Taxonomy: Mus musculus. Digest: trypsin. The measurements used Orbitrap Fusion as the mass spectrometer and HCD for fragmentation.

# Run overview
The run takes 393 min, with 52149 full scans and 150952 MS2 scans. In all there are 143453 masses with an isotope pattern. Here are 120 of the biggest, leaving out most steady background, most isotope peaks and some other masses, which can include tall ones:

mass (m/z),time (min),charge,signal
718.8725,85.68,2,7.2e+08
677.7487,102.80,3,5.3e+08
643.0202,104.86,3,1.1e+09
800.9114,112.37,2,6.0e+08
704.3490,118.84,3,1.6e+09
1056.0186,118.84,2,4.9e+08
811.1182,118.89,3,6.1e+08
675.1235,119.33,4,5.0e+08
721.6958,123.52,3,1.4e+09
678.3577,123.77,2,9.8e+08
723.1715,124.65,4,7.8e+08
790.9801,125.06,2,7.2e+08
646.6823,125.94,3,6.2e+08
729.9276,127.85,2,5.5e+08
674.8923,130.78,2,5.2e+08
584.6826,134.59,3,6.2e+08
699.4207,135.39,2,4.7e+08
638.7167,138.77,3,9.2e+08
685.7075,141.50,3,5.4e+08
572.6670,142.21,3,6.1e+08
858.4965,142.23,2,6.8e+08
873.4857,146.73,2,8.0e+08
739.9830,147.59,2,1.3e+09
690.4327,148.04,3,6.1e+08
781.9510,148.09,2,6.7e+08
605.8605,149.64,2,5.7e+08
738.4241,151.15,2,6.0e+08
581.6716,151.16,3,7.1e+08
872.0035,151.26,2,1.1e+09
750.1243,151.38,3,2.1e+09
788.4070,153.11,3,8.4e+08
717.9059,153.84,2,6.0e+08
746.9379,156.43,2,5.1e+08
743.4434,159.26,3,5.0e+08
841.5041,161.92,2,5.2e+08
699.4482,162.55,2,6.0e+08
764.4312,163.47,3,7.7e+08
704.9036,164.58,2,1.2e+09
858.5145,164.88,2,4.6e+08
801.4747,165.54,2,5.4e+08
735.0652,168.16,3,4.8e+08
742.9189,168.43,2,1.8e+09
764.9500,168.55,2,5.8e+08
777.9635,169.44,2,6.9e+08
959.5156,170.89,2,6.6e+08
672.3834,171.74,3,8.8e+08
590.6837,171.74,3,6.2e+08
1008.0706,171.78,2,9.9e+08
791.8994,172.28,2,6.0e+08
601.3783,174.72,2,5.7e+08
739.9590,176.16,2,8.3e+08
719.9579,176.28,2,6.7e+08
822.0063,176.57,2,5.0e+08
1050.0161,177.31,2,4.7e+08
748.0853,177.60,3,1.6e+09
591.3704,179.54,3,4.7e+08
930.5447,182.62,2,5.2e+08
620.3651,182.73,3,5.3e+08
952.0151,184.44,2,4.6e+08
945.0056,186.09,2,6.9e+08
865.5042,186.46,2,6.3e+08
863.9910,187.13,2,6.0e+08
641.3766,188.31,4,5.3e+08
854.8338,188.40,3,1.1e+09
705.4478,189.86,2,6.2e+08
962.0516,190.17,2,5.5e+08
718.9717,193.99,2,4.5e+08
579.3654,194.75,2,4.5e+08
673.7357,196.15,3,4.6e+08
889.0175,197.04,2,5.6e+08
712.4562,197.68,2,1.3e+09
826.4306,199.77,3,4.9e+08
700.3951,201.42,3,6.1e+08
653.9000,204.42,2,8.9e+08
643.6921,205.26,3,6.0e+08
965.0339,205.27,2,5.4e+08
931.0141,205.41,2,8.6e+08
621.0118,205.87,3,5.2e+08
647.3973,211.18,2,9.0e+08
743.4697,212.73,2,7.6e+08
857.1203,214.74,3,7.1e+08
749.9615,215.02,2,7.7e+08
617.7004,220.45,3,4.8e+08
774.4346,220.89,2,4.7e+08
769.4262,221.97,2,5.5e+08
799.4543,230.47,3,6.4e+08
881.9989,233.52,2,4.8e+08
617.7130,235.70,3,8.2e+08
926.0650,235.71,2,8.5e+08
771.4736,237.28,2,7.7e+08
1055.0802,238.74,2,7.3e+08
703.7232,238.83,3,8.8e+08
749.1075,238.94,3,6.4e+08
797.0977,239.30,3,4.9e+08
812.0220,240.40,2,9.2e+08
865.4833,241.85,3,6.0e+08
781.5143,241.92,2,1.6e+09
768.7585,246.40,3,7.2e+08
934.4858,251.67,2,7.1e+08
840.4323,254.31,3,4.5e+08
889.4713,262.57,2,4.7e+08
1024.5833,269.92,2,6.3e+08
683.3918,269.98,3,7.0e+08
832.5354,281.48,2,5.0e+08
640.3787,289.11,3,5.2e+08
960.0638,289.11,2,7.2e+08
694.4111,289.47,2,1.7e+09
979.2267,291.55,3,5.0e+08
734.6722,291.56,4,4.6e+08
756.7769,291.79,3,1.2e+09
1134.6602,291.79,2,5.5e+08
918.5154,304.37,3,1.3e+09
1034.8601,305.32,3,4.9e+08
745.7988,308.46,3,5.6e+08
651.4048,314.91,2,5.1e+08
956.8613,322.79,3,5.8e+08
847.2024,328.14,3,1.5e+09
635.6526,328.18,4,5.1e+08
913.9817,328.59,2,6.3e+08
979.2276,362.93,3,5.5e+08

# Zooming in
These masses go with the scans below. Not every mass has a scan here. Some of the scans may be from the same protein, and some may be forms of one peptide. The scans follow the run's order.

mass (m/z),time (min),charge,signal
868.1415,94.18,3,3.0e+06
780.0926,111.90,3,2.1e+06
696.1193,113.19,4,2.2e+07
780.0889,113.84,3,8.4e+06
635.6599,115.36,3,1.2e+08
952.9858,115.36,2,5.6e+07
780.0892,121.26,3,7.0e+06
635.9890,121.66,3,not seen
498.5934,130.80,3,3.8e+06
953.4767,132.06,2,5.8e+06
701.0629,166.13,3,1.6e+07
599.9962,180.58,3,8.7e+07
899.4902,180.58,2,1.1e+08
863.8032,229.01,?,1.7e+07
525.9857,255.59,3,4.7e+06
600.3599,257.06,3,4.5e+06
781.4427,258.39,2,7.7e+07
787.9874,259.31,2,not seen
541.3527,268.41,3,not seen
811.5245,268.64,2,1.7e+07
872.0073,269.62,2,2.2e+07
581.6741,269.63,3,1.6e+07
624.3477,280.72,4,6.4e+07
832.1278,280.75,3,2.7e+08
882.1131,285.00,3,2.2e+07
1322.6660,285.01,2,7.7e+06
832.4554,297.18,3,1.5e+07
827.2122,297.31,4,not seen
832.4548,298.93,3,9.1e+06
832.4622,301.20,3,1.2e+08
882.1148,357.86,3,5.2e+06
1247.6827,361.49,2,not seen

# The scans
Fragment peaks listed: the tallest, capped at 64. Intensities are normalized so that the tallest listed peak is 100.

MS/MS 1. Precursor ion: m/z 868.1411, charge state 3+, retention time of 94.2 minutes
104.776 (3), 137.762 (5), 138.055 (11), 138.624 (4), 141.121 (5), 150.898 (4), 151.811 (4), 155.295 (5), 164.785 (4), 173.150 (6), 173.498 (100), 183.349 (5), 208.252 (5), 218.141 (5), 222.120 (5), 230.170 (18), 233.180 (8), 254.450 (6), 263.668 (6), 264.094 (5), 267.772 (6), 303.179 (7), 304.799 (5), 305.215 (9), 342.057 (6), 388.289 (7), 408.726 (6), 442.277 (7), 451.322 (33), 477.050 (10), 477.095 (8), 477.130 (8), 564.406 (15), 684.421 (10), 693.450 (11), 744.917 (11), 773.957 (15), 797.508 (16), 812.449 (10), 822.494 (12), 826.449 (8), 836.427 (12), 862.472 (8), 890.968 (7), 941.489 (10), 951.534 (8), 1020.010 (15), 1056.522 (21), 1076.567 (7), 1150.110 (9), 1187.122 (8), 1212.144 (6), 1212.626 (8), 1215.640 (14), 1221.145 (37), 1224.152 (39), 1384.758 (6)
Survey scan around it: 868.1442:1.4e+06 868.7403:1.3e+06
Candidates, best first:
* YSEK(+304.21)EDK(+304.21)YEEEIK(+304.21) 99%
Protein: Tropomyosin alpha-4 chain (Tpm4, Q6IRU2)
Marked peaks: 451.32 -> y(1); 564.41 -> y(2); 693.45 -> y(3); 822.49 -> y(4); 951.53 -> y(5); 773.96 -> y(7)^2+; 812.45 -> b(4); 941.49 -> b(5); 1056.52 -> b(6); 744.92 -> b(7)^2+; 826.45 -> b(8)^2+; 890.97 -> b(9)^2+; 1020.01 -> b(11)^2+; 862.47 -> p-NH3^3+; 305.22 -> intact tag

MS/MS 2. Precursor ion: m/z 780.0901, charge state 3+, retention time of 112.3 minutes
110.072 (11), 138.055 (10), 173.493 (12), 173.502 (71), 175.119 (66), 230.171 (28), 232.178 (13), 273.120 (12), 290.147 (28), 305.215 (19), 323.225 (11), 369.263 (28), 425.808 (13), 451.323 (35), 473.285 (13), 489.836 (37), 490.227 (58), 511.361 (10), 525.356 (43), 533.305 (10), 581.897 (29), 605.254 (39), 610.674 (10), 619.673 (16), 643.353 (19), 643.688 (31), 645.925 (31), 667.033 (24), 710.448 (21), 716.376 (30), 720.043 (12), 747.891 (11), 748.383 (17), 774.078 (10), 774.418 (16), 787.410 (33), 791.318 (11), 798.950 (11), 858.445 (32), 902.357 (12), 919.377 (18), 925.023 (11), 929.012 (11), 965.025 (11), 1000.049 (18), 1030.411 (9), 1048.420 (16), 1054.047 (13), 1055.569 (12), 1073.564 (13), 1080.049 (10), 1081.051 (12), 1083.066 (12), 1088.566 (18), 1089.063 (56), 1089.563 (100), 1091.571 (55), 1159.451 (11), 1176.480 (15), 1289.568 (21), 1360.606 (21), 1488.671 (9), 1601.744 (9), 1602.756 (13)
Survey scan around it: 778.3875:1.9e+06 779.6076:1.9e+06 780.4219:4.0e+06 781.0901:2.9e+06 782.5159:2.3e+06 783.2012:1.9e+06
Candidates, best first:
* (+304.21)-K(+304.21)IQALQQ(+0.98)QADDAEDR 99%
Protein: Tropomyosin alpha-4 chain (Tpm4, Q6IRU2)
Marked peaks: 175.12 -> y(1); 290.15 -> y(2); 490.23 -> y(4); 605.25 -> y(5); 791.32 -> y(7); 919.38 -> y(8); 1048.42 -> y(9); 1176.48 -> y(10); 1289.57 -> y(11); 1360.61 -> y(12); 1488.67 -> y(13); 1601.74 -> y(14); 369.26 -> b(1)^2+; 425.81 -> b(2)^2+; 489.84 -> b(3)^2+; 525.36 -> b(4)^2+; 581.90 -> b(5)^2+; 645.93 -> b(6)^2+; 710.45 -> b(7)^2+; 925.02 -> b(11)^2+; 273.12 -> y(2)-NH3; 902.36 -> y(8)-NH3; 1030.41 -> y(9)-H2O; 1159.45 -> y(10)-NH3; 1073.56 -> b(14)-H2O^2+; 774.42 -> p-NH3^3+; 305.22 -> intact tag; 1602.76 -> y(14) iso1

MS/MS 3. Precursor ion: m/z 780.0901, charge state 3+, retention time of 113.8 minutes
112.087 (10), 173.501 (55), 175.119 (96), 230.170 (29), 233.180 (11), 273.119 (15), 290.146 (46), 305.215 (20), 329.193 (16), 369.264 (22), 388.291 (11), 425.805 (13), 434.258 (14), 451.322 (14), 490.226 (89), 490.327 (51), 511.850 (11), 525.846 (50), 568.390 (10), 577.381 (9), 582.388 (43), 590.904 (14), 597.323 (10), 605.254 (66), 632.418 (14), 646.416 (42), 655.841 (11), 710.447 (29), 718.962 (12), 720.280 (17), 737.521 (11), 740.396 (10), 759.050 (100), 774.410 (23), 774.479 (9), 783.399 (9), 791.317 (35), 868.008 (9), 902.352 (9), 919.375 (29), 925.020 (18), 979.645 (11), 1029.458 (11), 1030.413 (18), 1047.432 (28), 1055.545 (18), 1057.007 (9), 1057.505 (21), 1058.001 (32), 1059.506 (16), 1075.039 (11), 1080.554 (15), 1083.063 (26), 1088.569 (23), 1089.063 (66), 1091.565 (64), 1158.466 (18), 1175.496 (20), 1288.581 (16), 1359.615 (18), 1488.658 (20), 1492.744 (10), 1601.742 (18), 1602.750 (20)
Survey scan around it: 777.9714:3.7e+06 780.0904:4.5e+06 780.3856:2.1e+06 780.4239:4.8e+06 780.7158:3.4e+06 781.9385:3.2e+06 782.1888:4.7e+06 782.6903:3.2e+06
Same precursor as scan 2, but 2 min later. A modification may sit on another residue here, which would move the fragments between the two sites. Shared peaks include that scan's y(1), y(2), y(4), y(5), y(7), y(8), y(13) and y(14).
Candidates, best first:
* (+304.21)-K(+304.21)IQ(+0.98)ALQQQADDAEDR 99%
Protein: Tropomyosin alpha-4 chain (Tpm4, Q6IRU2)
Marked peaks: 175.12 -> y(1); 290.15 -> y(2); 490.23 -> y(4); 605.25 -> y(5); 720.28 -> y(6); 791.32 -> y(7); 919.38 -> y(8); 1047.43 -> y(9); 1175.50 -> y(10); 1288.58 -> y(11); 1359.62 -> y(12); 1488.66 -> y(13); 1601.74 -> y(14); 737.52 -> b(1); 369.26 -> b(1)^2+; 425.81 -> b(2)^2+; 979.65 -> b(3); 490.33 -> b(3)^2+; 525.85 -> b(4)^2+; 582.39 -> b(5)^2+; 646.42 -> b(6)^2+; 710.45 -> b(7)^2+; 774.48 -> b(8)^2+; 925.02 -> b(11)^2+; 273.12 -> y(2)-NH3; 902.35 -> y(8)-NH3; 1030.41 -> y(9)-NH3; 1158.47 -> y(10)-NH3; 774.41 -> p-NH3^3+; 112.09 -> imm. R-NH3; 305.22 -> intact tag; 1602.75 -> y(14) iso1

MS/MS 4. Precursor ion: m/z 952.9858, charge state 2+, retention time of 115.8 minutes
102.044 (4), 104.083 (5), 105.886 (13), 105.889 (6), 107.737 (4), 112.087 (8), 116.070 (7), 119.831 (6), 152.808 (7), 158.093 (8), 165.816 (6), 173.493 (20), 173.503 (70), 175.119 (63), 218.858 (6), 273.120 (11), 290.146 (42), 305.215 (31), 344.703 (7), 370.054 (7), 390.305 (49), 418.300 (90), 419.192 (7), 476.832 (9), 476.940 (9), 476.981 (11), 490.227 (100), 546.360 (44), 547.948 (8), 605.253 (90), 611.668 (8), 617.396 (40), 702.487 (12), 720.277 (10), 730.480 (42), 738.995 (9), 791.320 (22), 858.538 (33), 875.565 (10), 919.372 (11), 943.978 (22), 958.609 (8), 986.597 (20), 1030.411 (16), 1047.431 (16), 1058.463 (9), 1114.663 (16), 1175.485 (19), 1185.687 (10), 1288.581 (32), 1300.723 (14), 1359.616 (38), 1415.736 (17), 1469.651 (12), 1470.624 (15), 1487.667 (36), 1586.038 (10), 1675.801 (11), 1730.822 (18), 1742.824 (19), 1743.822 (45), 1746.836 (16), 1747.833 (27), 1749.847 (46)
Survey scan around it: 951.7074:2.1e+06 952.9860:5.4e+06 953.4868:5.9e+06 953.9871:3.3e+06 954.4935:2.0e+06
Compared with scan 2, this peptide measures about 433.29 Da lighter. Recurring here: that scan's y(1), y(2), y(4), y(5), y(7) and y(8).
Candidates, best first:
* (+304.21)-IQALQQQADDAEDR 99%
Protein: Tropomyosin alpha-4 chain (Tpm4, Q6IRU2)
Marked peaks: 175.12 -> y(1); 290.15 -> y(2); 419.19 -> y(3); 490.23 -> y(4); 605.25 -> y(5); 720.28 -> y(6); 791.32 -> y(7); 919.37 -> y(8); 1047.43 -> y(9); 1175.49 -> y(10); 1288.58 -> y(11); 1359.62 -> y(12); 1487.67 -> y(13); 418.30 -> b(1); 546.36 -> b(2); 617.40 -> b(3); 730.48 -> b(4); 858.54 -> b(5); 986.60 -> b(6); 1114.66 -> b(7); 1185.69 -> b(8); 1300.72 -> b(9); 1415.74 -> b(10); 1730.82 -> b(13); 158.09 -> y(1)-NH3; 273.12 -> y(2)-NH3; 1030.41 -> y(9)-NH3; 1469.65 -> y(13)-H2O; 1470.62 -> y(13)-NH3; 390.31 -> a(1); 702.49 -> a(4); 943.98 -> p-H2O^2+; 112.09 -> imm. R-NH3; 305.22 -> intact tag

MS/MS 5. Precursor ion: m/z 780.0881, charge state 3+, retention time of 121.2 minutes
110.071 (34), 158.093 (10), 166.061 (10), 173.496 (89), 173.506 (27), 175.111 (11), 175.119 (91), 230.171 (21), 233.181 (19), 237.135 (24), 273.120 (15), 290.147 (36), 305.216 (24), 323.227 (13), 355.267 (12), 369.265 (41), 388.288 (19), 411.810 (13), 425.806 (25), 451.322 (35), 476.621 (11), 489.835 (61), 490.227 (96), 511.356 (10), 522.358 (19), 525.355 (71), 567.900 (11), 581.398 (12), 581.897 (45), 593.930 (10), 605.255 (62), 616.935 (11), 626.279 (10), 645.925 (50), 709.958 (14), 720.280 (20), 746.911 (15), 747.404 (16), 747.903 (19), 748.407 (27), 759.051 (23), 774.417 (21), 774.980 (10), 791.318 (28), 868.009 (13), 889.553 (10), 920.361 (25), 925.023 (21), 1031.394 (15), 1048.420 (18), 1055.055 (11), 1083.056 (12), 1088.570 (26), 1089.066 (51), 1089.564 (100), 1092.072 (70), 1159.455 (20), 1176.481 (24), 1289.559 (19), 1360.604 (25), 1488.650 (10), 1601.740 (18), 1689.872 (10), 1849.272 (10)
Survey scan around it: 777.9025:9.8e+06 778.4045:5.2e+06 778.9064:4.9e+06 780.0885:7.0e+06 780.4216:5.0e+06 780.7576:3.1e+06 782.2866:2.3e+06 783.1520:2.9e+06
Same precursor as scan 2, but 9 min later. A modification may sit on another residue here, which would move the fragments between the two sites. Shared peaks include scan 2's y(5), y(7), y(9), y(10), y(11), y(12), y(13) and y(14).
Candidates, best first:
* (+304.21)-K(+304.21)IQALQQQ(+0.98)ADDAEDR 99%
Protein: Tropomyosin alpha-4 chain (Tpm4, Q6IRU2)
Marked peaks: 175.12 -> y(1); 290.15 -> y(2); 490.23 -> y(4); 605.26 -> y(5); 720.28 -> y(6); 791.32 -> y(7); 920.36 -> y(8); 1048.42 -> y(9); 1176.48 -> y(10); 1289.56 -> y(11); 1360.60 -> y(12); 1488.65 -> y(13); 1601.74 -> y(14); 369.27 -> b(1)^2+; 425.81 -> b(2)^2+; 489.84 -> b(3)^2+; 525.36 -> b(4)^2+; 581.90 -> b(5)^2+; 645.93 -> b(6)^2+; 709.96 -> b(7)^2+; 925.02 -> b(11)^2+; 158.09 -> y(1)-NH3; 273.12 -> y(2)-NH3; 1031.39 -> y(9)-NH3; 1159.46 -> y(10)-NH3; 774.42 -> p-NH3^3+; 305.22 -> intact tag

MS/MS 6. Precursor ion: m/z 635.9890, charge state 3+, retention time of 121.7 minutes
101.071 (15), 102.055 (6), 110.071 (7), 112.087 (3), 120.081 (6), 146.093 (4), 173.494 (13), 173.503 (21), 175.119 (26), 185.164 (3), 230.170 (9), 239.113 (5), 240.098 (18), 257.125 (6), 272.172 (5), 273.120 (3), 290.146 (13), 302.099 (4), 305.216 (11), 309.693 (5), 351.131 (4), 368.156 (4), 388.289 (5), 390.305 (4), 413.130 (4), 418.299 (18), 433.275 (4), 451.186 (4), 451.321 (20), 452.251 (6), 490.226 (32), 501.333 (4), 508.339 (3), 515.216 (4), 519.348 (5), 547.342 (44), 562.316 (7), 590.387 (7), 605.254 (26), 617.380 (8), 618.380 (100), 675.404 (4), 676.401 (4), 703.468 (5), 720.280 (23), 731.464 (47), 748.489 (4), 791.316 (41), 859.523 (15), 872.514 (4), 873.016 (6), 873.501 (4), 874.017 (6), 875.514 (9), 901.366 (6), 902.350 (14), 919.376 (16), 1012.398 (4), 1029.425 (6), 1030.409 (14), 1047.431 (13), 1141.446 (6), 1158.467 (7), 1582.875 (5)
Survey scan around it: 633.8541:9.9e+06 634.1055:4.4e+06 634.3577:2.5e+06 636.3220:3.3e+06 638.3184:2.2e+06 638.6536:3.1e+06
Compared with scan 4, the neutral mass is about 0.99 Da heavier. Shared peaks include scan 4's y(1), y(2), y(4), y(5), y(6), y(7), y(8) and y(9). Moved by the same mass: scan 4's b(2) to 547.34, b(3) to 618.38, b(4) to 731.46, b(5) to 859.52.
Candidates, best first:
* (+304.21)-IQ(+0.98)ALQQQADDAEDR 99%
Protein: Tropomyosin alpha-4 chain (Tpm4, Q6IRU2)
Marked peaks: 175.12 -> y(1); 290.15 -> y(2); 490.23 -> y(4); 605.25 -> y(5); 720.28 -> y(6); 791.32 -> y(7); 919.38 -> y(8); 1047.43 -> y(9); 418.30 -> b(1); 547.34 -> b(2); 618.38 -> b(3); 731.46 -> b(4); 859.52 -> b(5); 273.12 -> y(2)-NH3; 901.37 -> y(8)-H2O; 902.35 -> y(8)-NH3; 451.19 -> y(8)-H2O^2+; 1029.43 -> y(9)-H2O; 1030.41 -> y(9)-NH3; 515.22 -> y(9)-H2O^2+; 1158.47 -> y(10)-NH3; 390.31 -> a(1); 519.35 -> a(2); 590.39 -> a(3); 703.47 -> a(4); 257.13 -> QQ internal; 302.10 -> ADD internal; 101.07 -> imm. Q; 102.06 -> imm. E; 112.09 -> imm. R-NH3; 305.22 -> intact tag

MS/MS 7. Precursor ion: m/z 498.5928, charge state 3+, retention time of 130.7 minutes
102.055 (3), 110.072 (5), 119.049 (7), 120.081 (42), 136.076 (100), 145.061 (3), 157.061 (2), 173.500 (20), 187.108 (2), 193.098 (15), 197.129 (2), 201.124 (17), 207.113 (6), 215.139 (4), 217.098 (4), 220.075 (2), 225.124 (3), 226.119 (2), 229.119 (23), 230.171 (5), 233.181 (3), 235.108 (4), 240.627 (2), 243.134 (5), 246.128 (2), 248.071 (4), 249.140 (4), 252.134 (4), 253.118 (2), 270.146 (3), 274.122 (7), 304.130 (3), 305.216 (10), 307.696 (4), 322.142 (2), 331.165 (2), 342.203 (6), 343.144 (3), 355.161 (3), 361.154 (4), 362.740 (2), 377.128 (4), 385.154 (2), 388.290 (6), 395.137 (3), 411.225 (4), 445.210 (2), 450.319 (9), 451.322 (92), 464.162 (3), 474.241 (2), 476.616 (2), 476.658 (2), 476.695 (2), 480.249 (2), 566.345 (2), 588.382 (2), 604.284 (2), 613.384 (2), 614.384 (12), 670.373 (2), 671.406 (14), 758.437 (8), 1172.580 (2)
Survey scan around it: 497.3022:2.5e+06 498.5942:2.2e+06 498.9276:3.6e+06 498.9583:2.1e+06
Candidates, best first:
* VELC(+57.02)SFSGYK(+304.21) 99%
Protein: Large ribosomal subunit protein eL24 (Rpl24, Q8BP67)
Marked peaks: 451.32 -> y(1); 614.38 -> y(2); 307.70 -> y(2)^2+; 671.41 -> y(3); 758.44 -> y(4); 229.12 -> b(2); 342.20 -> b(3); 201.12 -> a(2); 145.06 -> SG internal; 207.11 -> SF-CO internal; 215.14 -> EL-CO internal; 217.10 -> SF-H2O internal; 220.08 -> C(+57.02)S-CO internal; 225.12 -> EL-H2O internal; 235.11 -> SF internal; 243.13 -> EL internal; 246.13 -> LC(+57.02)-CO internal; 248.07 -> C(+57.02)S internal; 274.12 -> LC(+57.02) internal; 304.13 -> SFS-H2O internal; 322.14 -> SFS internal; 343.14 -> LC(+57.02)S-H2O internal; 361.15 -> LC(+57.02)S internal; 377.13 -> C(+57.02)SF-H2O internal; 395.14 -> C(+57.02)SF internal; 102.06 -> imm. E; 120.08 -> imm. F; 136.08 -> imm. Y; 305.22 -> intact tag

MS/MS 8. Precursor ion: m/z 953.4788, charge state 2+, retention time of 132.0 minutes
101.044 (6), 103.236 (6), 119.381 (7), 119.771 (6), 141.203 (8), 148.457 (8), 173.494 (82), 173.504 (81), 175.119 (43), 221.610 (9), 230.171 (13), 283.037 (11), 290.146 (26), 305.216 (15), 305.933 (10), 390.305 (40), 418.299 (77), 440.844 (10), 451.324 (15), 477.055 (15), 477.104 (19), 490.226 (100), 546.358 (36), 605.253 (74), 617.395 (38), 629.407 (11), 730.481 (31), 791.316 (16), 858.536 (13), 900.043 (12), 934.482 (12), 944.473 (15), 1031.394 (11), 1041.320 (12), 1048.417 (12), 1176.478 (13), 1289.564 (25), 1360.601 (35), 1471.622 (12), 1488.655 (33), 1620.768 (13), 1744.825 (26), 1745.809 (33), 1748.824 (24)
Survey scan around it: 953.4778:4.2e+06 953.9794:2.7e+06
The same neutral mass as scan 6, in a different charge state, but 10 min later. A modification may sit on another residue here, which would move the fragments between the two sites. Shared peaks include scan 6's b(1), y(1), y(2), y(4), y(5) and y(7).
Candidates, best first:
* (+304.21)-IQALQQQ(+0.98)ADDAEDR 85%
* (+304.21)-IQALQQ(+0.98)QADDAEDR 15%
The fragments leave the site open.
Protein: Tropomyosin alpha-4 chain (Tpm4, Q6IRU2)
Marked peaks (top candidate): 175.12 -> y(1); 290.15 -> y(2); 490.23 -> y(4); 605.25 -> y(5); 791.32 -> y(7); 1048.42 -> y(9); 1176.48 -> y(10); 1289.56 -> y(11); 1360.60 -> y(12); 1488.66 -> y(13); 418.30 -> b(1); 546.36 -> b(2); 617.40 -> b(3); 730.48 -> b(4); 858.54 -> b(5); 1031.39 -> y(9)-NH3; 1471.62 -> y(13)-NH3; 390.31 -> a(1); 944.47 -> p-H2O^2+; 305.22 -> intact tag

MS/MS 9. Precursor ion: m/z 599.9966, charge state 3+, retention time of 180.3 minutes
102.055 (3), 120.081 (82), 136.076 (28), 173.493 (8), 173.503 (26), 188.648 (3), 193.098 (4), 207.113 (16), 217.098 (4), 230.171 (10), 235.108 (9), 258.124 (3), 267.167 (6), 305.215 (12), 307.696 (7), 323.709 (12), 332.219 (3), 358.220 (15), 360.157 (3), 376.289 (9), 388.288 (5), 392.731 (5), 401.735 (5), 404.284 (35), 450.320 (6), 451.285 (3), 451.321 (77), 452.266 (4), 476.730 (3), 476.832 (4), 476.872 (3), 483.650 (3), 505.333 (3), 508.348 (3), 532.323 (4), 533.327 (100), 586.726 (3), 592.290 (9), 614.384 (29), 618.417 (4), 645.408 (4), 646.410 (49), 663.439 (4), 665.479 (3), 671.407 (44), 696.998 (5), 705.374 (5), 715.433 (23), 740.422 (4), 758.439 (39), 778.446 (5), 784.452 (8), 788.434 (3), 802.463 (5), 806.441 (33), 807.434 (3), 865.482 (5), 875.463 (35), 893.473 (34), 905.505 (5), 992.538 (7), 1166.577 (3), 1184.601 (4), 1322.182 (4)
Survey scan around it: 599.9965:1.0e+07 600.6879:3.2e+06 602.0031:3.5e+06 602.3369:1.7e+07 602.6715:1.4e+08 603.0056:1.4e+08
Against scan 7, this peptide measures about 304.21 Da heavier. Recurring here: that scan's y(1), y(2), y(2)^2+, y(3) and y(4). Moved by the same mass: scan 7's b(2) to 533.33, b(3) to 646.41.
Candidates, best first:
* (+304.21)-VELC(+57.02)SFSGYK(+304.21) 99%
Protein: Large ribosomal subunit protein eL24 (Rpl24, Q8BP67)
Marked peaks: 451.32 -> y(1); 614.38 -> y(2); 307.70 -> y(2)^2+; 671.41 -> y(3); 758.44 -> y(4); 905.51 -> y(5); 992.54 -> y(6); 404.28 -> b(1); 533.33 -> b(2); 646.41 -> b(3); 806.44 -> b(4); 893.47 -> b(5); 1184.60 -> b(8); 740.42 -> y(4)-H2O; 788.43 -> b(4)-H2O; 875.46 -> b(5)-H2O; 1166.58 -> b(8)-H2O; 376.29 -> a(1); 505.33 -> a(2); 618.42 -> a(3); 778.45 -> a(4); 865.48 -> a(5); 207.11 -> SF-CO internal; 217.10 -> SF-H2O internal; 235.11 -> SF internal; 102.06 -> imm. E; 120.08 -> imm. F; 136.08 -> imm. Y; 305.22 -> intact tag

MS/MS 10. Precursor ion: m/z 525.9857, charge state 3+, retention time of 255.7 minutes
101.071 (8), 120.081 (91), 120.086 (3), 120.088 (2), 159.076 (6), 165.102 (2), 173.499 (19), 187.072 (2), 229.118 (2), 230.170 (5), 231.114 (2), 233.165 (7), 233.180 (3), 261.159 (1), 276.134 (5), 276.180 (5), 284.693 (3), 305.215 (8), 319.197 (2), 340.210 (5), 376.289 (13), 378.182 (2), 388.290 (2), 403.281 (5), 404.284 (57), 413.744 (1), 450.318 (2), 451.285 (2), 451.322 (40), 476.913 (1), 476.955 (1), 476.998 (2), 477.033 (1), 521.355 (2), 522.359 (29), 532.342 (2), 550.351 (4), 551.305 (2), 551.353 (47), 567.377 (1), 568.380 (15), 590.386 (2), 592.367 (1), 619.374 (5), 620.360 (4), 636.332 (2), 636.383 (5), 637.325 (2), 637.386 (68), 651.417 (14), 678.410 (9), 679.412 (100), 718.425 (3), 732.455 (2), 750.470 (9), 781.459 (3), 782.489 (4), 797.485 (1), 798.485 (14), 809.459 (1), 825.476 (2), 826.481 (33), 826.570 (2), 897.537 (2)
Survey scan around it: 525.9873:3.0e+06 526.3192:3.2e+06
Candidates, best first:
* (+304.21)-VFQFLN(+0.98)AK(+304.21) 99%
Protein: Large ribosomal subunit protein eL24 (Rpl24, Q8BP67)
Marked peaks: 451.32 -> y(1); 522.36 -> y(2); 637.39 -> y(3); 319.20 -> y(3)^2+; 750.47 -> y(4); 897.54 -> y(5); 404.28 -> b(1); 551.35 -> b(2); 679.41 -> b(3); 826.48 -> b(4); 619.37 -> y(3)-H2O; 620.36 -> y(3)-NH3; 732.46 -> y(4)-H2O; 809.46 -> b(4)-NH3; 376.29 -> a(1); 651.42 -> a(3); 798.49 -> a(4); 159.08 -> N(+0.98)A-CO internal; 187.07 -> N(+0.98)A internal; 229.12 -> LN(+0.98) internal; 233.17 -> FL-CO internal; 261.16 -> FL internal; 276.13 -> FQ internal; 101.07 -> imm. Q; 120.08 -> imm. F; 305.22 -> intact tag

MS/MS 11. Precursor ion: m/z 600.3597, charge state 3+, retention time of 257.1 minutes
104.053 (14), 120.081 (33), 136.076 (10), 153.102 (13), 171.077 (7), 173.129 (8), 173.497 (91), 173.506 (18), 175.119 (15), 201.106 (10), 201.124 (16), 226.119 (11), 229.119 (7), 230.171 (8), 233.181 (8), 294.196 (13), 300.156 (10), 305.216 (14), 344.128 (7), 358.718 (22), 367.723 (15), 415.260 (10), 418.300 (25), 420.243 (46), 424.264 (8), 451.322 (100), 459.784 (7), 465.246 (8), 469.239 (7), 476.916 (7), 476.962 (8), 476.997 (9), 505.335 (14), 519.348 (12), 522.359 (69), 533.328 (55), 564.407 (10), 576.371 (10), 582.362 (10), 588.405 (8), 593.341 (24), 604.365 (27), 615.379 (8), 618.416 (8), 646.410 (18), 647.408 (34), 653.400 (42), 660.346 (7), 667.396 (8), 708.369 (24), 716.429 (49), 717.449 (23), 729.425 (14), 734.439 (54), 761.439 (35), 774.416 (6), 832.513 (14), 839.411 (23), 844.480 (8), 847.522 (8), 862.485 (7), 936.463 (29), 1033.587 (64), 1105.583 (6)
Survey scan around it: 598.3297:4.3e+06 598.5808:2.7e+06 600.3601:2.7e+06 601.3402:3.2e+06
Candidates, best first:
* (+304.21)-ITGASLADIMAK(+304.21) 99%
Protein: Large ribosomal subunit protein eL24 (Rpl24, Q8BP67)
Marked peaks: 451.32 -> y(1); 522.36 -> y(2); 653.40 -> y(3); 418.30 -> b(1); 519.35 -> b(2); 576.37 -> b(3); 647.41 -> b(4); 734.44 -> b(5); 847.52 -> b(6); 1033.59 -> b(8); 505.34 -> y(2)-NH3; 716.43 -> b(5)-H2O; 173.13 -> SL-CO internal; 201.12 -> SL internal; 229.12 -> DI internal; 300.16 -> LAD internal; 104.05 -> imm. M; 305.22 -> intact tag

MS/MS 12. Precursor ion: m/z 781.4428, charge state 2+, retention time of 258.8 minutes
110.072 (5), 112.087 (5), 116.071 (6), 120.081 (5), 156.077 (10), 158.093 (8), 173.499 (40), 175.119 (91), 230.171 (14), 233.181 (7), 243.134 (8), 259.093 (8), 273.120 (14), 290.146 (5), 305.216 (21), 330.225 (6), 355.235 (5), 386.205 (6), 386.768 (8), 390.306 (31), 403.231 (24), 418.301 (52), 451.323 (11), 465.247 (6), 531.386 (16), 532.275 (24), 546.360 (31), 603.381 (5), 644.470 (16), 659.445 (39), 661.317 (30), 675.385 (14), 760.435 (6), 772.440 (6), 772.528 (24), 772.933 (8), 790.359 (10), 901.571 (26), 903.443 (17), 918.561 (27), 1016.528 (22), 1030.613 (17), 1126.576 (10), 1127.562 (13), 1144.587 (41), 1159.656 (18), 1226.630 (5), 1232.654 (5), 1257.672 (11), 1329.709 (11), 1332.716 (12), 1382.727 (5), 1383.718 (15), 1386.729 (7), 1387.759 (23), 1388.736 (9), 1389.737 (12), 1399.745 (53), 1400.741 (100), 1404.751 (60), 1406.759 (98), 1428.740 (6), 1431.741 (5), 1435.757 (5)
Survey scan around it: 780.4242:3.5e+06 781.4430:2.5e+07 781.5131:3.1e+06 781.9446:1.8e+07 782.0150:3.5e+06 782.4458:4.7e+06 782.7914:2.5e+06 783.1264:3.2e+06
Candidates, best first:
* (+304.21)-IQLLEEELDR 99%
Protein: Tropomyosin alpha-4 chain (Tpm4, Q6IRU2)
Marked peaks: 175.12 -> y(1); 290.15 -> y(2); 403.23 -> y(3); 532.28 -> y(4); 661.32 -> y(5); 790.36 -> y(6); 903.44 -> y(7); 1016.53 -> y(8); 1144.59 -> y(9); 418.30 -> b(1); 546.36 -> b(2); 659.45 -> b(3); 772.53 -> b(4); 901.57 -> b(5); 1030.61 -> b(6); 1159.66 -> b(7); 1387.76 -> b(9); 158.09 -> y(1)-NH3; 273.12 -> y(2)-NH3; 386.21 -> y(3)-NH3; 1126.58 -> y(9)-H2O; 1127.56 -> y(9)-NH3; 390.31 -> a(1); 772.44 -> p-H2O^2+; 772.93 -> p-NH3^2+; 243.13 -> LE internal; 259.09 -> EE internal; 355.24 -> QLL internal; 112.09 -> imm. R-NH3; 305.22 -> intact tag

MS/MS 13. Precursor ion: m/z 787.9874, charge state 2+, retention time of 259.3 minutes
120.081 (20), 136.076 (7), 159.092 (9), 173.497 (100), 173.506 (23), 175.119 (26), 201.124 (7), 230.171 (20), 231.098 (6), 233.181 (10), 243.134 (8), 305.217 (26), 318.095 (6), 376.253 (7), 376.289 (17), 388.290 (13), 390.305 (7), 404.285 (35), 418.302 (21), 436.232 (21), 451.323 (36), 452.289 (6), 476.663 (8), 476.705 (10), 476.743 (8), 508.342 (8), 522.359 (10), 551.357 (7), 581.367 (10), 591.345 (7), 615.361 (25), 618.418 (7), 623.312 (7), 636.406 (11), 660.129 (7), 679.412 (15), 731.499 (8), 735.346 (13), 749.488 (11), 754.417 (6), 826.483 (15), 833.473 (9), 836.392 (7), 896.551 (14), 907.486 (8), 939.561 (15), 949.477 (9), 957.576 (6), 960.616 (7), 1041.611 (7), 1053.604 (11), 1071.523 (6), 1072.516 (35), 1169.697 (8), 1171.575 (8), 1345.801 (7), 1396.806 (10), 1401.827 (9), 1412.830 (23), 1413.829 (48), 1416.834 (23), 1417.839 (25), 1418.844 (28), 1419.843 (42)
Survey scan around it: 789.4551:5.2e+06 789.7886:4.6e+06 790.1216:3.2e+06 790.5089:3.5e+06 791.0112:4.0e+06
Relative to scan 10, the neutral mass is about 0.98 Da lighter. Recurring here: that scan's b(1), b(2), b(3), b(4), y(1) and y(2). Moved by the same mass: that scan's y(3) to 636.41, y(4) to 749.49, y(5) to 896.55.
Candidates, best first:
* (+304.21)-VFQFLNAK(+304.21) 90%
Protein: Large ribosomal subunit protein eL24 (Rpl24, Q8BP67)
Marked peaks: 451.32 -> y(1); 522.36 -> y(2); 636.41 -> y(3); 749.49 -> y(4); 896.55 -> y(5); 404.29 -> b(1); 551.36 -> b(2); 679.41 -> b(3); 826.48 -> b(4); 939.56 -> b(5); 1053.60 -> b(6); 376.29 -> a(1); 120.08 -> imm. F; 305.22 -> intact tag

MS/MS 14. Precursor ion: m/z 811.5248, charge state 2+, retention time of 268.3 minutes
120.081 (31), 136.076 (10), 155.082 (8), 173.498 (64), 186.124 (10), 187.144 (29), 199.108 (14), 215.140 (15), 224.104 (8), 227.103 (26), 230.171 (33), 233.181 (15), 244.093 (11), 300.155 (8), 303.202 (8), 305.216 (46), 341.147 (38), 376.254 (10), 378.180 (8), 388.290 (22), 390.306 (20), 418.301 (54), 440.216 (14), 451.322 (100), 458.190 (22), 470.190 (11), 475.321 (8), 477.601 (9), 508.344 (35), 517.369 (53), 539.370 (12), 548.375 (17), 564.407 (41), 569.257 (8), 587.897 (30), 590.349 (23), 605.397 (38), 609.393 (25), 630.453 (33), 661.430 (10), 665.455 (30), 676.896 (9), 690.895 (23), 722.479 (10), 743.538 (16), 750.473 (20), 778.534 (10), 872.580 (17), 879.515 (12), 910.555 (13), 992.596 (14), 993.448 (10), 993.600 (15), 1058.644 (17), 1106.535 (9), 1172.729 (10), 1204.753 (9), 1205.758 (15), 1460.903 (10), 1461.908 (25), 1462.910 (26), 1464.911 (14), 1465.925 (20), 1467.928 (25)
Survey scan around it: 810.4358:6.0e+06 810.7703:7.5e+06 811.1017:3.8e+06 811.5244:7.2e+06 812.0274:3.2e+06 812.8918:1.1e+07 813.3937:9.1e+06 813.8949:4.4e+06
Candidates, best first:
* (+304.21)-LVILEGELK(+304.21) 99%
Protein: Tropomyosin alpha-4 chain (Tpm4, Q6IRU2)
Marked peaks: 451.32 -> y(1); 564.41 -> y(2); 750.47 -> y(4); 879.52 -> y(5); 992.60 -> y(6); 1204.75 -> y(8); 418.30 -> b(1); 517.37 -> b(2); 630.45 -> b(3); 743.54 -> b(4); 872.58 -> b(5); 1058.64 -> b(7); 390.31 -> a(1); 300.16 -> LEG internal; 305.22 -> intact tag; 993.60 -> y(6) iso1

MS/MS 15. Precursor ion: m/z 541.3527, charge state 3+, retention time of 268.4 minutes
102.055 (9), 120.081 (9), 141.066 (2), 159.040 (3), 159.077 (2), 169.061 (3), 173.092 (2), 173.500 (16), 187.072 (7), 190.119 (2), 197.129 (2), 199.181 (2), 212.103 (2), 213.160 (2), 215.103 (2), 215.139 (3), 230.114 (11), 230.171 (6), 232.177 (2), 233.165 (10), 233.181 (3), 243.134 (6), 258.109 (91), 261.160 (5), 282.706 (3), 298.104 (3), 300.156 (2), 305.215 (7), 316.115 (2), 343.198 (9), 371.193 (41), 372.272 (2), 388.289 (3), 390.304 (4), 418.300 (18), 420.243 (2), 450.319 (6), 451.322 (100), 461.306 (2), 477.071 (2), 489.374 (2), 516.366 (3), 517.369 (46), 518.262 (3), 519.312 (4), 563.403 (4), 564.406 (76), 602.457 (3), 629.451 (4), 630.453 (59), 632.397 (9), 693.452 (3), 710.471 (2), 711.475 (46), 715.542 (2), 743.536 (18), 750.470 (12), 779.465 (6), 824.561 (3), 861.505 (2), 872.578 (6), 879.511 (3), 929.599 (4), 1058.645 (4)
Same neutral mass as scan 14, at another charge and at about the same time. Shared peaks include that scan's b(3), b(4), b(5), b(7), y(1), y(2), y(4) and y(5).
Candidates, best first:
* (+304.21)-LVILEGELK(+304.21) 99%
Protein: Tropomyosin alpha-4 chain (Tpm4, Q6IRU2)
Marked peaks: 451.32 -> y(1); 564.41 -> y(2); 282.71 -> y(2)^2+; 693.45 -> y(3); 750.47 -> y(4); 879.51 -> y(5); 418.30 -> b(1); 517.37 -> b(2); 630.45 -> b(3); 743.54 -> b(4); 872.58 -> b(5); 929.60 -> b(6); 1058.65 -> b(7); 861.51 -> y(5)-H2O; 390.30 -> a(1); 489.37 -> a(2); 602.46 -> a(3); 715.54 -> a(4); 159.08 -> EG-CO internal; 169.06 -> EG-H2O internal; 187.07 -> EG internal; 213.16 -> VI internal; 215.14 -> LE-CO internal; 243.13 -> LE internal; 298.10 -> EGE-H2O internal; 300.16 -> LEG internal; 316.12 -> EGE internal; 102.06 -> imm. E; 305.22 -> intact tag

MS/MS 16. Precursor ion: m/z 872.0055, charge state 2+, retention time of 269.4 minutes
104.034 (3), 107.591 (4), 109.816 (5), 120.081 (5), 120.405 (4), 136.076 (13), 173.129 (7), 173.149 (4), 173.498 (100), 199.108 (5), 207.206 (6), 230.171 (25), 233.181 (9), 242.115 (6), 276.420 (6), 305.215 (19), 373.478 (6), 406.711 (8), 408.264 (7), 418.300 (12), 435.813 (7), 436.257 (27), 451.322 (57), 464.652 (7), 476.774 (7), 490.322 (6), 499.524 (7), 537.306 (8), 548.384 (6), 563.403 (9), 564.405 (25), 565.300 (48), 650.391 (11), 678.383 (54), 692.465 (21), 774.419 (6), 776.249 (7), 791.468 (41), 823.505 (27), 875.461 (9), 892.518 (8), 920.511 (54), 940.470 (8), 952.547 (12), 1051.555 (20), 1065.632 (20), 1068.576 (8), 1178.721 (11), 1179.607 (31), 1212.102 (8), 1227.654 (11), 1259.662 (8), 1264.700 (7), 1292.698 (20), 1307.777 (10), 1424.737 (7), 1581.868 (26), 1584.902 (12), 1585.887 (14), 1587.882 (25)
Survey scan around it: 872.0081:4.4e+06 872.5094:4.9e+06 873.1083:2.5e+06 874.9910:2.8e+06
Candidates, best first:
* (+304.21)-MEILEMQLK(+304.21) 99%
Protein: Tropomyosin alpha-4 chain (Tpm4, Q6IRU2)
Marked peaks: 451.32 -> y(1); 564.41 -> y(2); 692.47 -> y(3); 823.51 -> y(4); 952.55 -> y(5); 476.77 -> y(5)^2+; 1065.63 -> y(6); 1178.72 -> y(7); 436.26 -> b(1); 565.30 -> b(2); 678.38 -> b(3); 791.47 -> b(4); 920.51 -> b(5); 1051.56 -> b(6); 1179.61 -> b(7); 1292.70 -> b(8); 408.26 -> a(1); 537.31 -> a(2); 650.39 -> a(3); 892.52 -> a(5); 1264.70 -> a(8); 305.22 -> intact tag

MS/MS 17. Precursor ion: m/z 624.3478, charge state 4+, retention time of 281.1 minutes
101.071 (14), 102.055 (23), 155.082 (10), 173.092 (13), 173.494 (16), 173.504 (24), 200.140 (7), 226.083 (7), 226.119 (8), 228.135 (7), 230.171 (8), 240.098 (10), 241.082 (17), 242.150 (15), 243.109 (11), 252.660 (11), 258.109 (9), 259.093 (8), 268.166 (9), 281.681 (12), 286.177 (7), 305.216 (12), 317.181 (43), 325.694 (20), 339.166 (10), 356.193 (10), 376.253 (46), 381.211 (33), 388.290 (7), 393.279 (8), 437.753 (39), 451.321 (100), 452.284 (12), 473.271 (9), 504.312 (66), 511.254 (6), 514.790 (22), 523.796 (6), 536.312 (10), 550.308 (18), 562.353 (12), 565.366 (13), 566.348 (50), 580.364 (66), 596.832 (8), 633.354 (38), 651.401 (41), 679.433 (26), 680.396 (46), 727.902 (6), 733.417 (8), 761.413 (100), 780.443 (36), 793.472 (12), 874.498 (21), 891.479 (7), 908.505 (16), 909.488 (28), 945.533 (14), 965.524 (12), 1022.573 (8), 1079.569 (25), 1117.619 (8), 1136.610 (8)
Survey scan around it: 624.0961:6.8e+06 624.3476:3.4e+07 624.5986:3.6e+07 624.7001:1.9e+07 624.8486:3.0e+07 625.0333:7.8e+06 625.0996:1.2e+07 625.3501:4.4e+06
Candidates, best first:
* (+304.21)-AQEQLATALQNLEEAEK(+304.21) 99%
Protein: Tropomyosin alpha-4 chain (Tpm4, Q6IRU2)
Marked peaks: 451.32 -> y(1); 580.36 -> y(2); 651.40 -> y(3); 780.44 -> y(4); 909.49 -> y(5); 1022.57 -> y(6); 1136.61 -> y(7); 376.25 -> b(1); 504.31 -> b(2); 633.35 -> b(3); 761.41 -> b(4); 874.50 -> b(5); 945.53 -> b(6); 1117.62 -> b(8); 562.35 -> y(2)-H2O; 281.68 -> y(2)-H2O^2+; 891.48 -> y(5)-H2O; 733.42 -> a(4); 155.08 -> AT-H2O internal; 173.09 -> AT internal; 200.14 -> NL-CO internal; 228.14 -> NL internal; 240.10 -> QE-H2O internal; 241.08 -> EE-H2O internal; 242.15 -> QL internal; 243.11 -> QN internal; 258.11 -> QE internal; 259.09 -> EE internal; 268.17 -> LAT-H2O internal; 286.18 -> LAT internal; 356.19 -> LQN internal; 101.07 -> imm. Q; 102.06 -> imm. E; 305.22 -> intact tag

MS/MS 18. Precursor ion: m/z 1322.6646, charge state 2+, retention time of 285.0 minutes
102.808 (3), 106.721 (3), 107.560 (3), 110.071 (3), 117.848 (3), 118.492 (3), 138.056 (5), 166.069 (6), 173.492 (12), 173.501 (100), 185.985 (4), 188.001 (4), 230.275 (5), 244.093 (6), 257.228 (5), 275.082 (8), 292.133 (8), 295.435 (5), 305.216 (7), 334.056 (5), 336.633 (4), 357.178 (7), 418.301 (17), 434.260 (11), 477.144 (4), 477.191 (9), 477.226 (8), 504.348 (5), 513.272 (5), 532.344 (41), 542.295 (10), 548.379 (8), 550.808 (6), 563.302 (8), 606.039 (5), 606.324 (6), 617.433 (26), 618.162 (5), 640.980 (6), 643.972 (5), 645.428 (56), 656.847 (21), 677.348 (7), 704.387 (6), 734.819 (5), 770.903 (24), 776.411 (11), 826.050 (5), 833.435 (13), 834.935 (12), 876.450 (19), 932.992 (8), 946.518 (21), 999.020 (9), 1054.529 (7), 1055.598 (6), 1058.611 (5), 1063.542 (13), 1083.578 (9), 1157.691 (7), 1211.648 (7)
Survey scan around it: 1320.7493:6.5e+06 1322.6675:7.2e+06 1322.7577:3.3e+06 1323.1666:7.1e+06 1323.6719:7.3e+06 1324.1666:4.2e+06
Candidates, best first:
* (+304.21)-EENVGLHQTLDQTLNELNC(+57.02)I 99%
Protein: Tropomyosin alpha-4 chain (Tpm4, Q6IRU2)
Marked peaks: 292.13 -> y(2); 434.26 -> b(1); 563.30 -> b(2); 677.35 -> b(3); 776.41 -> b(4); 833.44 -> b(5); 946.52 -> b(6); 1083.58 -> b(7); 1211.65 -> b(8); 770.90 -> b(11)^2+; 834.94 -> b(12)^2+; 999.02 -> b(15)^2+; 1063.54 -> b(16)^2+; 704.39 -> b(10)-H2O^2+; 876.45 -> b(13)-H2O^2+; 932.99 -> b(14)-H2O^2+; 1054.53 -> b(16)-H2O^2+; 357.18 -> LDQ internal; 110.07 -> imm. H; 305.22 -> intact tag

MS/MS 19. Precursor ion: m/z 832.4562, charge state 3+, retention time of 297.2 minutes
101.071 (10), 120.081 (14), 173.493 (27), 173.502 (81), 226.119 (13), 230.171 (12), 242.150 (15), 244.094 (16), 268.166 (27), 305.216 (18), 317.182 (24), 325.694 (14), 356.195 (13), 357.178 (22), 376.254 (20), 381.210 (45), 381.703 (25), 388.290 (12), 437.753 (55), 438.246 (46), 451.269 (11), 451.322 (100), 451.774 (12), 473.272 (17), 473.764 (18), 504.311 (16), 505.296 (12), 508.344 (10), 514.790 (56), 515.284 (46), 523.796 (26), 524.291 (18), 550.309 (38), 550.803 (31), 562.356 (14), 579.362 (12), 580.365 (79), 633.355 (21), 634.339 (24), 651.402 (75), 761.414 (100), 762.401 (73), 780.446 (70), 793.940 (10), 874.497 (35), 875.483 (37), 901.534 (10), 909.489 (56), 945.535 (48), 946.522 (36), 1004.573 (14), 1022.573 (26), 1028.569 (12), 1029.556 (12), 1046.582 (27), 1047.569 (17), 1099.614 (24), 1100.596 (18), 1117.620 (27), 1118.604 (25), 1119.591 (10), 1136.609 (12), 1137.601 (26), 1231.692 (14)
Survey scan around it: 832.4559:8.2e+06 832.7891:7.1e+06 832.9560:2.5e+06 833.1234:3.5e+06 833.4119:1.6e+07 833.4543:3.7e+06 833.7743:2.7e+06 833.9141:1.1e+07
Against scan 17, the neutral mass is about 0.98 Da heavier. The peaks in common include scan 17's b(6), b(8), y(1), y(2), y(3), y(4), y(5) and y(6). Moved by the same mass: scan 17's y(7) to 1137.60.
Candidates, best first:
* (+304.21)-AQEQLATALQN(+0.98)LEEAEK(+304.21) 55%
* (+304.21)-AQEQLATALQ(+0.98)NLEEAEK(+304.21) 20%
The fragments leave the site open.
Protein: Tropomyosin alpha-4 chain (Tpm4, Q6IRU2), if the peptide is right
Marked peaks (top candidate): 451.32 -> y(1); 580.37 -> y(2); 651.40 -> y(3); 780.45 -> y(4); 909.49 -> y(5); 1022.57 -> y(6); 1137.60 -> y(7); 376.25 -> b(1); 504.31 -> b(2); 633.36 -> b(3); 761.41 -> b(4); 874.50 -> b(5); 945.54 -> b(6); 1046.58 -> b(7); 1117.62 -> b(8); 562.36 -> y(2)-H2O; 1119.59 -> y(7)-H2O; 1028.57 -> b(7)-H2O; 1029.56 -> b(7)-NH3; 1099.61 -> b(8)-H2O; 1100.60 -> b(8)-NH3; 242.15 -> QL internal; 244.09 -> QN(+0.98) internal; 357.18 -> LQN(+0.98) internal; 101.07 -> imm. Q; 305.22 -> intact tag

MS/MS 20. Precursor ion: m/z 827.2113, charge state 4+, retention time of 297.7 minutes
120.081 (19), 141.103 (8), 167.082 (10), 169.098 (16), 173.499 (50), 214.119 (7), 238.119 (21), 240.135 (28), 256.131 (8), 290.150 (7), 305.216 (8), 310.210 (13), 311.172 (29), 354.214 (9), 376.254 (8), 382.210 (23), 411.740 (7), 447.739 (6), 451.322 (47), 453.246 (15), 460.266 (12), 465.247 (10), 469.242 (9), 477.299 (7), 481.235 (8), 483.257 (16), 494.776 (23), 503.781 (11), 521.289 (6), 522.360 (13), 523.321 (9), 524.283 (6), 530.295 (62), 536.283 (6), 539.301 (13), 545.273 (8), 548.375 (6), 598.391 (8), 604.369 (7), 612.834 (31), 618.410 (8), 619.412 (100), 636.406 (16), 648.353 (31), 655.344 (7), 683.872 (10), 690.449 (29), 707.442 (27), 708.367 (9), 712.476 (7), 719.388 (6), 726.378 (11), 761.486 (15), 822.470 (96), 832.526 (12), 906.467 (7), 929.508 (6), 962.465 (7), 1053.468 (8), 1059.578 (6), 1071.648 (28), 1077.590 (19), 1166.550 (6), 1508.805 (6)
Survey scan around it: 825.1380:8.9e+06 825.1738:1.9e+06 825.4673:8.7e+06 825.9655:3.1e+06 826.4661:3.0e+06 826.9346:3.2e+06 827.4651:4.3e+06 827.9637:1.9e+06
Candidates, best first: unknown
Some peaks fit a peptide that may have been co-isolated: (+304.21)-AFLADPSAFAAAAPAAAATTAAPAAAAAPAK(+304.21) (4+), giving 451.32 -> y(1); 522.36 -> y(2); 523.32 -> b(2); 619.41 -> y(3); 636.41 -> b(3); 690.45 -> y(4); 707.44 -> b(4); 761.49 -> y(5); 822.47 -> b(5); 832.53 -> y(6); 1071.65 -> y(9); 1077.59 -> b(8); 1508.81 -> b(13)

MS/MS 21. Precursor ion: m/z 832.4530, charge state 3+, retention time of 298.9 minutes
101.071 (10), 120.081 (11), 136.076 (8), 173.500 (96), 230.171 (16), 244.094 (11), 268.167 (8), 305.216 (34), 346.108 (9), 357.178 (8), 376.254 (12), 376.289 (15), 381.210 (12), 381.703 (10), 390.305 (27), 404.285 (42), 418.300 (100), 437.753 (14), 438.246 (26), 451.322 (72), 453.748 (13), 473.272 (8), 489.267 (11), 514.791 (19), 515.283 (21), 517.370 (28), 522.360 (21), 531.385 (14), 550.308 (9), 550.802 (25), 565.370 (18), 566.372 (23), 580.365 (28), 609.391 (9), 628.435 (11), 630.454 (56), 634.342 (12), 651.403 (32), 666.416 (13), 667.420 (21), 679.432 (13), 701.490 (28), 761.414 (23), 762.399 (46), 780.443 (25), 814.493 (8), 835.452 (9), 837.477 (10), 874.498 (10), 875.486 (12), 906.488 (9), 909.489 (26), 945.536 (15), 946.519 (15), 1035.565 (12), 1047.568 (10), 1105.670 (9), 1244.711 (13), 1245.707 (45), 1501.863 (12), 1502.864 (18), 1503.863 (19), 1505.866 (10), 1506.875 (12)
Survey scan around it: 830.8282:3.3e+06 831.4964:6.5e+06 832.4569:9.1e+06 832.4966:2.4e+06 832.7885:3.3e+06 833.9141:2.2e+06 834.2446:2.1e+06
Relative to scan 17, the neutral mass is about 0.98 Da heavier. The peaks in common include scan 17's b(1), y(1), y(2), y(3), y(4) and y(5). Moved by the same mass: scan 17's b(3) to 634.34, b(4) to 762.40, b(5) to 875.49, b(6) to 946.52.
Candidates, best first:
* (+304.21)-AQ(+0.98)EQLATALQNLEEAEK(+304.21) 95%
Protein: Tropomyosin alpha-4 chain (Tpm4, Q6IRU2)
Marked peaks: 451.32 -> y(1); 580.37 -> y(2); 651.40 -> y(3); 780.44 -> y(4); 909.49 -> y(5); 376.25 -> b(1); 634.34 -> b(3); 762.40 -> b(4); 875.49 -> b(5); 946.52 -> b(6); 1047.57 -> b(7); 357.18 -> NLE internal; 101.07 -> imm. Q; 305.22 -> intact tag

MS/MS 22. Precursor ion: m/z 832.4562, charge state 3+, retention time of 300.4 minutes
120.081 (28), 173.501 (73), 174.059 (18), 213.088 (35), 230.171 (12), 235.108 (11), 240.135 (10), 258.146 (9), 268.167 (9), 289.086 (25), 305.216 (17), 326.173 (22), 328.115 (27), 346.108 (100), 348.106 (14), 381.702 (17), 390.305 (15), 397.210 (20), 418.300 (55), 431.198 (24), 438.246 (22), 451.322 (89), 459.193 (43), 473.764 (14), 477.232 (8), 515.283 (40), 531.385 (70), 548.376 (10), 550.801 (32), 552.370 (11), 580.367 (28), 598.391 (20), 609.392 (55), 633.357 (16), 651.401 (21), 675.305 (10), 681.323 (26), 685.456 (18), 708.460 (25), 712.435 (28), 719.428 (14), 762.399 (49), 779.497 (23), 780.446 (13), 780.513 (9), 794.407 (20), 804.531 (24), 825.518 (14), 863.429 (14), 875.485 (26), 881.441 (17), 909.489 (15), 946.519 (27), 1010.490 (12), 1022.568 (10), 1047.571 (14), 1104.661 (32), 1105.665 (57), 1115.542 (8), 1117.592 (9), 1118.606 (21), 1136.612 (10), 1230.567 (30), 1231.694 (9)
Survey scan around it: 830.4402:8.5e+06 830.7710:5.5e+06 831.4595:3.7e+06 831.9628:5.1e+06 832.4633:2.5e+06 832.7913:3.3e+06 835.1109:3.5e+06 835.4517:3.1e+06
The same precursor as scan 21, but 2 min later. A modification may sit on another residue here, which would move the fragments between the two sites. Shared peaks include that scan's b(5), b(6), b(7), y(1), y(2), y(3), y(4) and y(5).
Candidates, best first:
* (+304.21)-AQEQ(+0.98)LATALQNLEEAEK(+304.21) 95%
Protein: Tropomyosin alpha-4 chain (Tpm4, Q6IRU2)
Marked peaks: 451.32 -> y(1); 580.37 -> y(2); 651.40 -> y(3); 780.45 -> y(4); 909.49 -> y(5); 1022.57 -> y(6); 1136.61 -> y(7); 633.36 -> b(3); 762.40 -> b(4); 875.49 -> b(5); 946.52 -> b(6); 1047.57 -> b(7); 1118.61 -> b(8); 1231.69 -> b(9); 305.22 -> intact tag

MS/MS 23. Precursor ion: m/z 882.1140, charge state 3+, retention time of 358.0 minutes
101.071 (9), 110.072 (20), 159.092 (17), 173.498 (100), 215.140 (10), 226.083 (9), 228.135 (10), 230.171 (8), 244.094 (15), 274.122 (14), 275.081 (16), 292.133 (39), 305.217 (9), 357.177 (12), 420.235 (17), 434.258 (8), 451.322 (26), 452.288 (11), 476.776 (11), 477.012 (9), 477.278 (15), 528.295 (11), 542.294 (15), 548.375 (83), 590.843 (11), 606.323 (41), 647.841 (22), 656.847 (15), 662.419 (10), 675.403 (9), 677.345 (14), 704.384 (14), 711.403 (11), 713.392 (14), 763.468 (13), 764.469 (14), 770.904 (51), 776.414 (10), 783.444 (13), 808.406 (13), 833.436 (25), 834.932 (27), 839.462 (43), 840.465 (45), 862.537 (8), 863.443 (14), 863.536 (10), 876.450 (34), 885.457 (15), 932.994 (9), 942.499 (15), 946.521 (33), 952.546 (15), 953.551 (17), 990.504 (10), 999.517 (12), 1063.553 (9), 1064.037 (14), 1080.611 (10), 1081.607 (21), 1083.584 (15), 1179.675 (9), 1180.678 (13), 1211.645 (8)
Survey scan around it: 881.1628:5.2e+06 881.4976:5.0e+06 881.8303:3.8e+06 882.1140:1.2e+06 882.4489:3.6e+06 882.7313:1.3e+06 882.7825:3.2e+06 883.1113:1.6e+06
Same neutral mass as scan 18, in a different charge state, but 73 min later. Recurring here: that scan's b(4), b(5), b(6), b(7), b(8), b(11)^2+, b(12)^2+ and y(2).
Candidates, best first:
* (+304.21)-EENVGLHQTLDQTLNELNC(+57.02)I 99%
Protein: Tropomyosin alpha-4 chain (Tpm4, Q6IRU2)
Marked peaks: 292.13 -> y(2); 434.26 -> b(1); 677.35 -> b(3); 776.41 -> b(4); 833.44 -> b(5); 946.52 -> b(6); 1083.58 -> b(7); 542.29 -> b(7)^2+; 1211.65 -> b(8); 606.32 -> b(8)^2+; 656.85 -> b(9)^2+; 713.39 -> b(10)^2+; 770.90 -> b(11)^2+; 834.93 -> b(12)^2+; 885.46 -> b(13)^2+; 274.12 -> y(2)-H2O; 647.84 -> b(9)-H2O^2+; 704.38 -> b(10)-H2O^2+; 932.99 -> b(14)-H2O^2+; 990.50 -> b(15)-NH3^2+; 357.18 -> LDQ internal; 101.07 -> imm. Q; 110.07 -> imm. H; 305.22 -> intact tag

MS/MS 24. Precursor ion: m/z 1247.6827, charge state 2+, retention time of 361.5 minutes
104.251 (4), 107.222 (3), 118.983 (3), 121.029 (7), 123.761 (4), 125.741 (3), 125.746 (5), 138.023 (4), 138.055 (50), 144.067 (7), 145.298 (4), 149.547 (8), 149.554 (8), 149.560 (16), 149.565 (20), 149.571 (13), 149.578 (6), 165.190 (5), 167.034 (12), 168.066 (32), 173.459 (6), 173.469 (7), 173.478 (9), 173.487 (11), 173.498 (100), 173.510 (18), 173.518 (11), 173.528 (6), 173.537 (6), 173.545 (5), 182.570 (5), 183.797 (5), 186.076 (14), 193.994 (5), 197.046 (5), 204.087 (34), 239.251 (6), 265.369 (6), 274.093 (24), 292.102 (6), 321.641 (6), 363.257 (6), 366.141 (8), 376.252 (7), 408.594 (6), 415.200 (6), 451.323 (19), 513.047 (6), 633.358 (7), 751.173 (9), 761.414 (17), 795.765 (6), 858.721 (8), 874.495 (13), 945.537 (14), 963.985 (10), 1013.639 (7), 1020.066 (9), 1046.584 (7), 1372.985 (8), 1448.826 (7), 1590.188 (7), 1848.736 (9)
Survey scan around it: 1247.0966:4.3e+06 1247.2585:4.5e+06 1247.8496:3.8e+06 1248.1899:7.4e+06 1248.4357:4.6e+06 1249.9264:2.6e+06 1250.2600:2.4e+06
Same neutral mass as scan 17, at another charge, but 80 min later. Recurring here: that scan's b(1), b(3), b(4), b(5), b(6) and y(1).
Candidates, best first:
* (+304.21)-AQEQLATALQNLEEAEK(+304.21) 90%
Protein: Tropomyosin alpha-4 chain (Tpm4, Q6IRU2)
Marked peaks: 451.32 -> y(1); 376.25 -> b(1); 633.36 -> b(3); 761.41 -> b(4); 874.50 -> b(5); 945.54 -> b(6); 1046.58 -> b(7)

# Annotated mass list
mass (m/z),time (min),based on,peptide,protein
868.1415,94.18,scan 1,YSEK(+304.21)EDK(+304.21)YEEEIK(+304.21),Tpm4
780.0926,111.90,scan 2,(+304.21)-K(+304.21)IQALQQ(+0.98)QADDAEDR,Tpm4
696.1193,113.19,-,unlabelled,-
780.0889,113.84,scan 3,(+304.21)-K(+304.21)IQ(+0.98)ALQQQADDAEDR,Tpm4
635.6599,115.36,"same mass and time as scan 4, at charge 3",(+304.21)-IQALQQQADDAEDR,Tpm4
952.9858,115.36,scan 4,(+304.21)-IQALQQQADDAEDR,Tpm4
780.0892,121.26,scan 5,(+304.21)-K(+304.21)IQALQQQ(+0.98)ADDAEDR,Tpm4
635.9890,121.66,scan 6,(+304.21)-IQ(+0.98)ALQQQADDAEDR,Tpm4
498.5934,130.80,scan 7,VELC(+57.02)SFSGYK(+304.21),Rpl24
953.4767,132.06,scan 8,(+304.21)-IQALQQQ(+0.98)ADDAEDR (site uncertain),Tpm4
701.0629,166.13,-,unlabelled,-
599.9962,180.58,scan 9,(+304.21)-VELC(+57.02)SFSGYK(+304.21),Rpl24
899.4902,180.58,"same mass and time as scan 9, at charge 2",(+304.21)-VELC(+57.02)SFSGYK(+304.21),Rpl24
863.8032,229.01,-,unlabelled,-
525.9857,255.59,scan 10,(+304.21)-VFQFLN(+0.98)AK(+304.21),Rpl24
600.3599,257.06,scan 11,(+304.21)-ITGASLADIMAK(+304.21),Rpl24
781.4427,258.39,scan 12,(+304.21)-IQLLEEELDR,Tpm4
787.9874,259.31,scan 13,(+304.21)-VFQFLNAK(+304.21),Rpl24
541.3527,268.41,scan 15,(+304.21)-LVILEGELK(+304.21),Tpm4
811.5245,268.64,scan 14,(+304.21)-LVILEGELK(+304.21),Tpm4
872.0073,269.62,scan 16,(+304.21)-MEILEMQLK(+304.21),Tpm4
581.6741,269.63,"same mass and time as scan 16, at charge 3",(+304.21)-MEILEMQLK(+304.21),Tpm4
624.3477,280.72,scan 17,(+304.21)-AQEQLATALQNLEEAEK(+304.21),Tpm4
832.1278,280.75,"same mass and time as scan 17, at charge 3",(+304.21)-AQEQLATALQNLEEAEK(+304.21),Tpm4
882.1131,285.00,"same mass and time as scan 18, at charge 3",(+304.21)-EENVGLHQTLDQTLNELNC(+57.02)I,Tpm4
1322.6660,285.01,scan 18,(+304.21)-EENVGLHQTLDQTLNELNC(+57.02)I,Tpm4
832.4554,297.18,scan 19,(+304.21)-AQEQLATALQN(+0.98)LEEAEK(+304.21) (uncertain),"Tpm4, if the peptide is right"
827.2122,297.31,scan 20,unlabelled,-
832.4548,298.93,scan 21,(+304.21)-AQ(+0.98)EQLATALQNLEEAEK(+304.21),Tpm4
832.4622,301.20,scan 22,(+304.21)-AQEQ(+0.98)LATALQNLEEAEK(+304.21),Tpm4
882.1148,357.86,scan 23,(+304.21)-EENVGLHQTLDQTLNELNC(+57.02)I,Tpm4
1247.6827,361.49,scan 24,(+304.21)-AQEQLATALQNLEEAEK(+304.21),Tpm4

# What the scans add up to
- Scans 1, 2, 3, 4, 5, 6, 8, 12, 14, 15, 16, 17, 18, 21, 22, 23 and 24: 8 peptides of Tropomyosin alpha-4 chain (Tpm4, Q6IRU2). These scans cover residues 13-27, 56-82, 105-113, 133-141, 178-190 and 229-248 of its 248 residues. Scan 19 may belong here too.
- Scans 7, 9, 10, 11 and 13: 3 peptides of Large ribosomal subunit protein eL24 (Rpl24, Q8BP67). These scans cover residues 3-12, 28-35 and 82-93 of its 157 residues.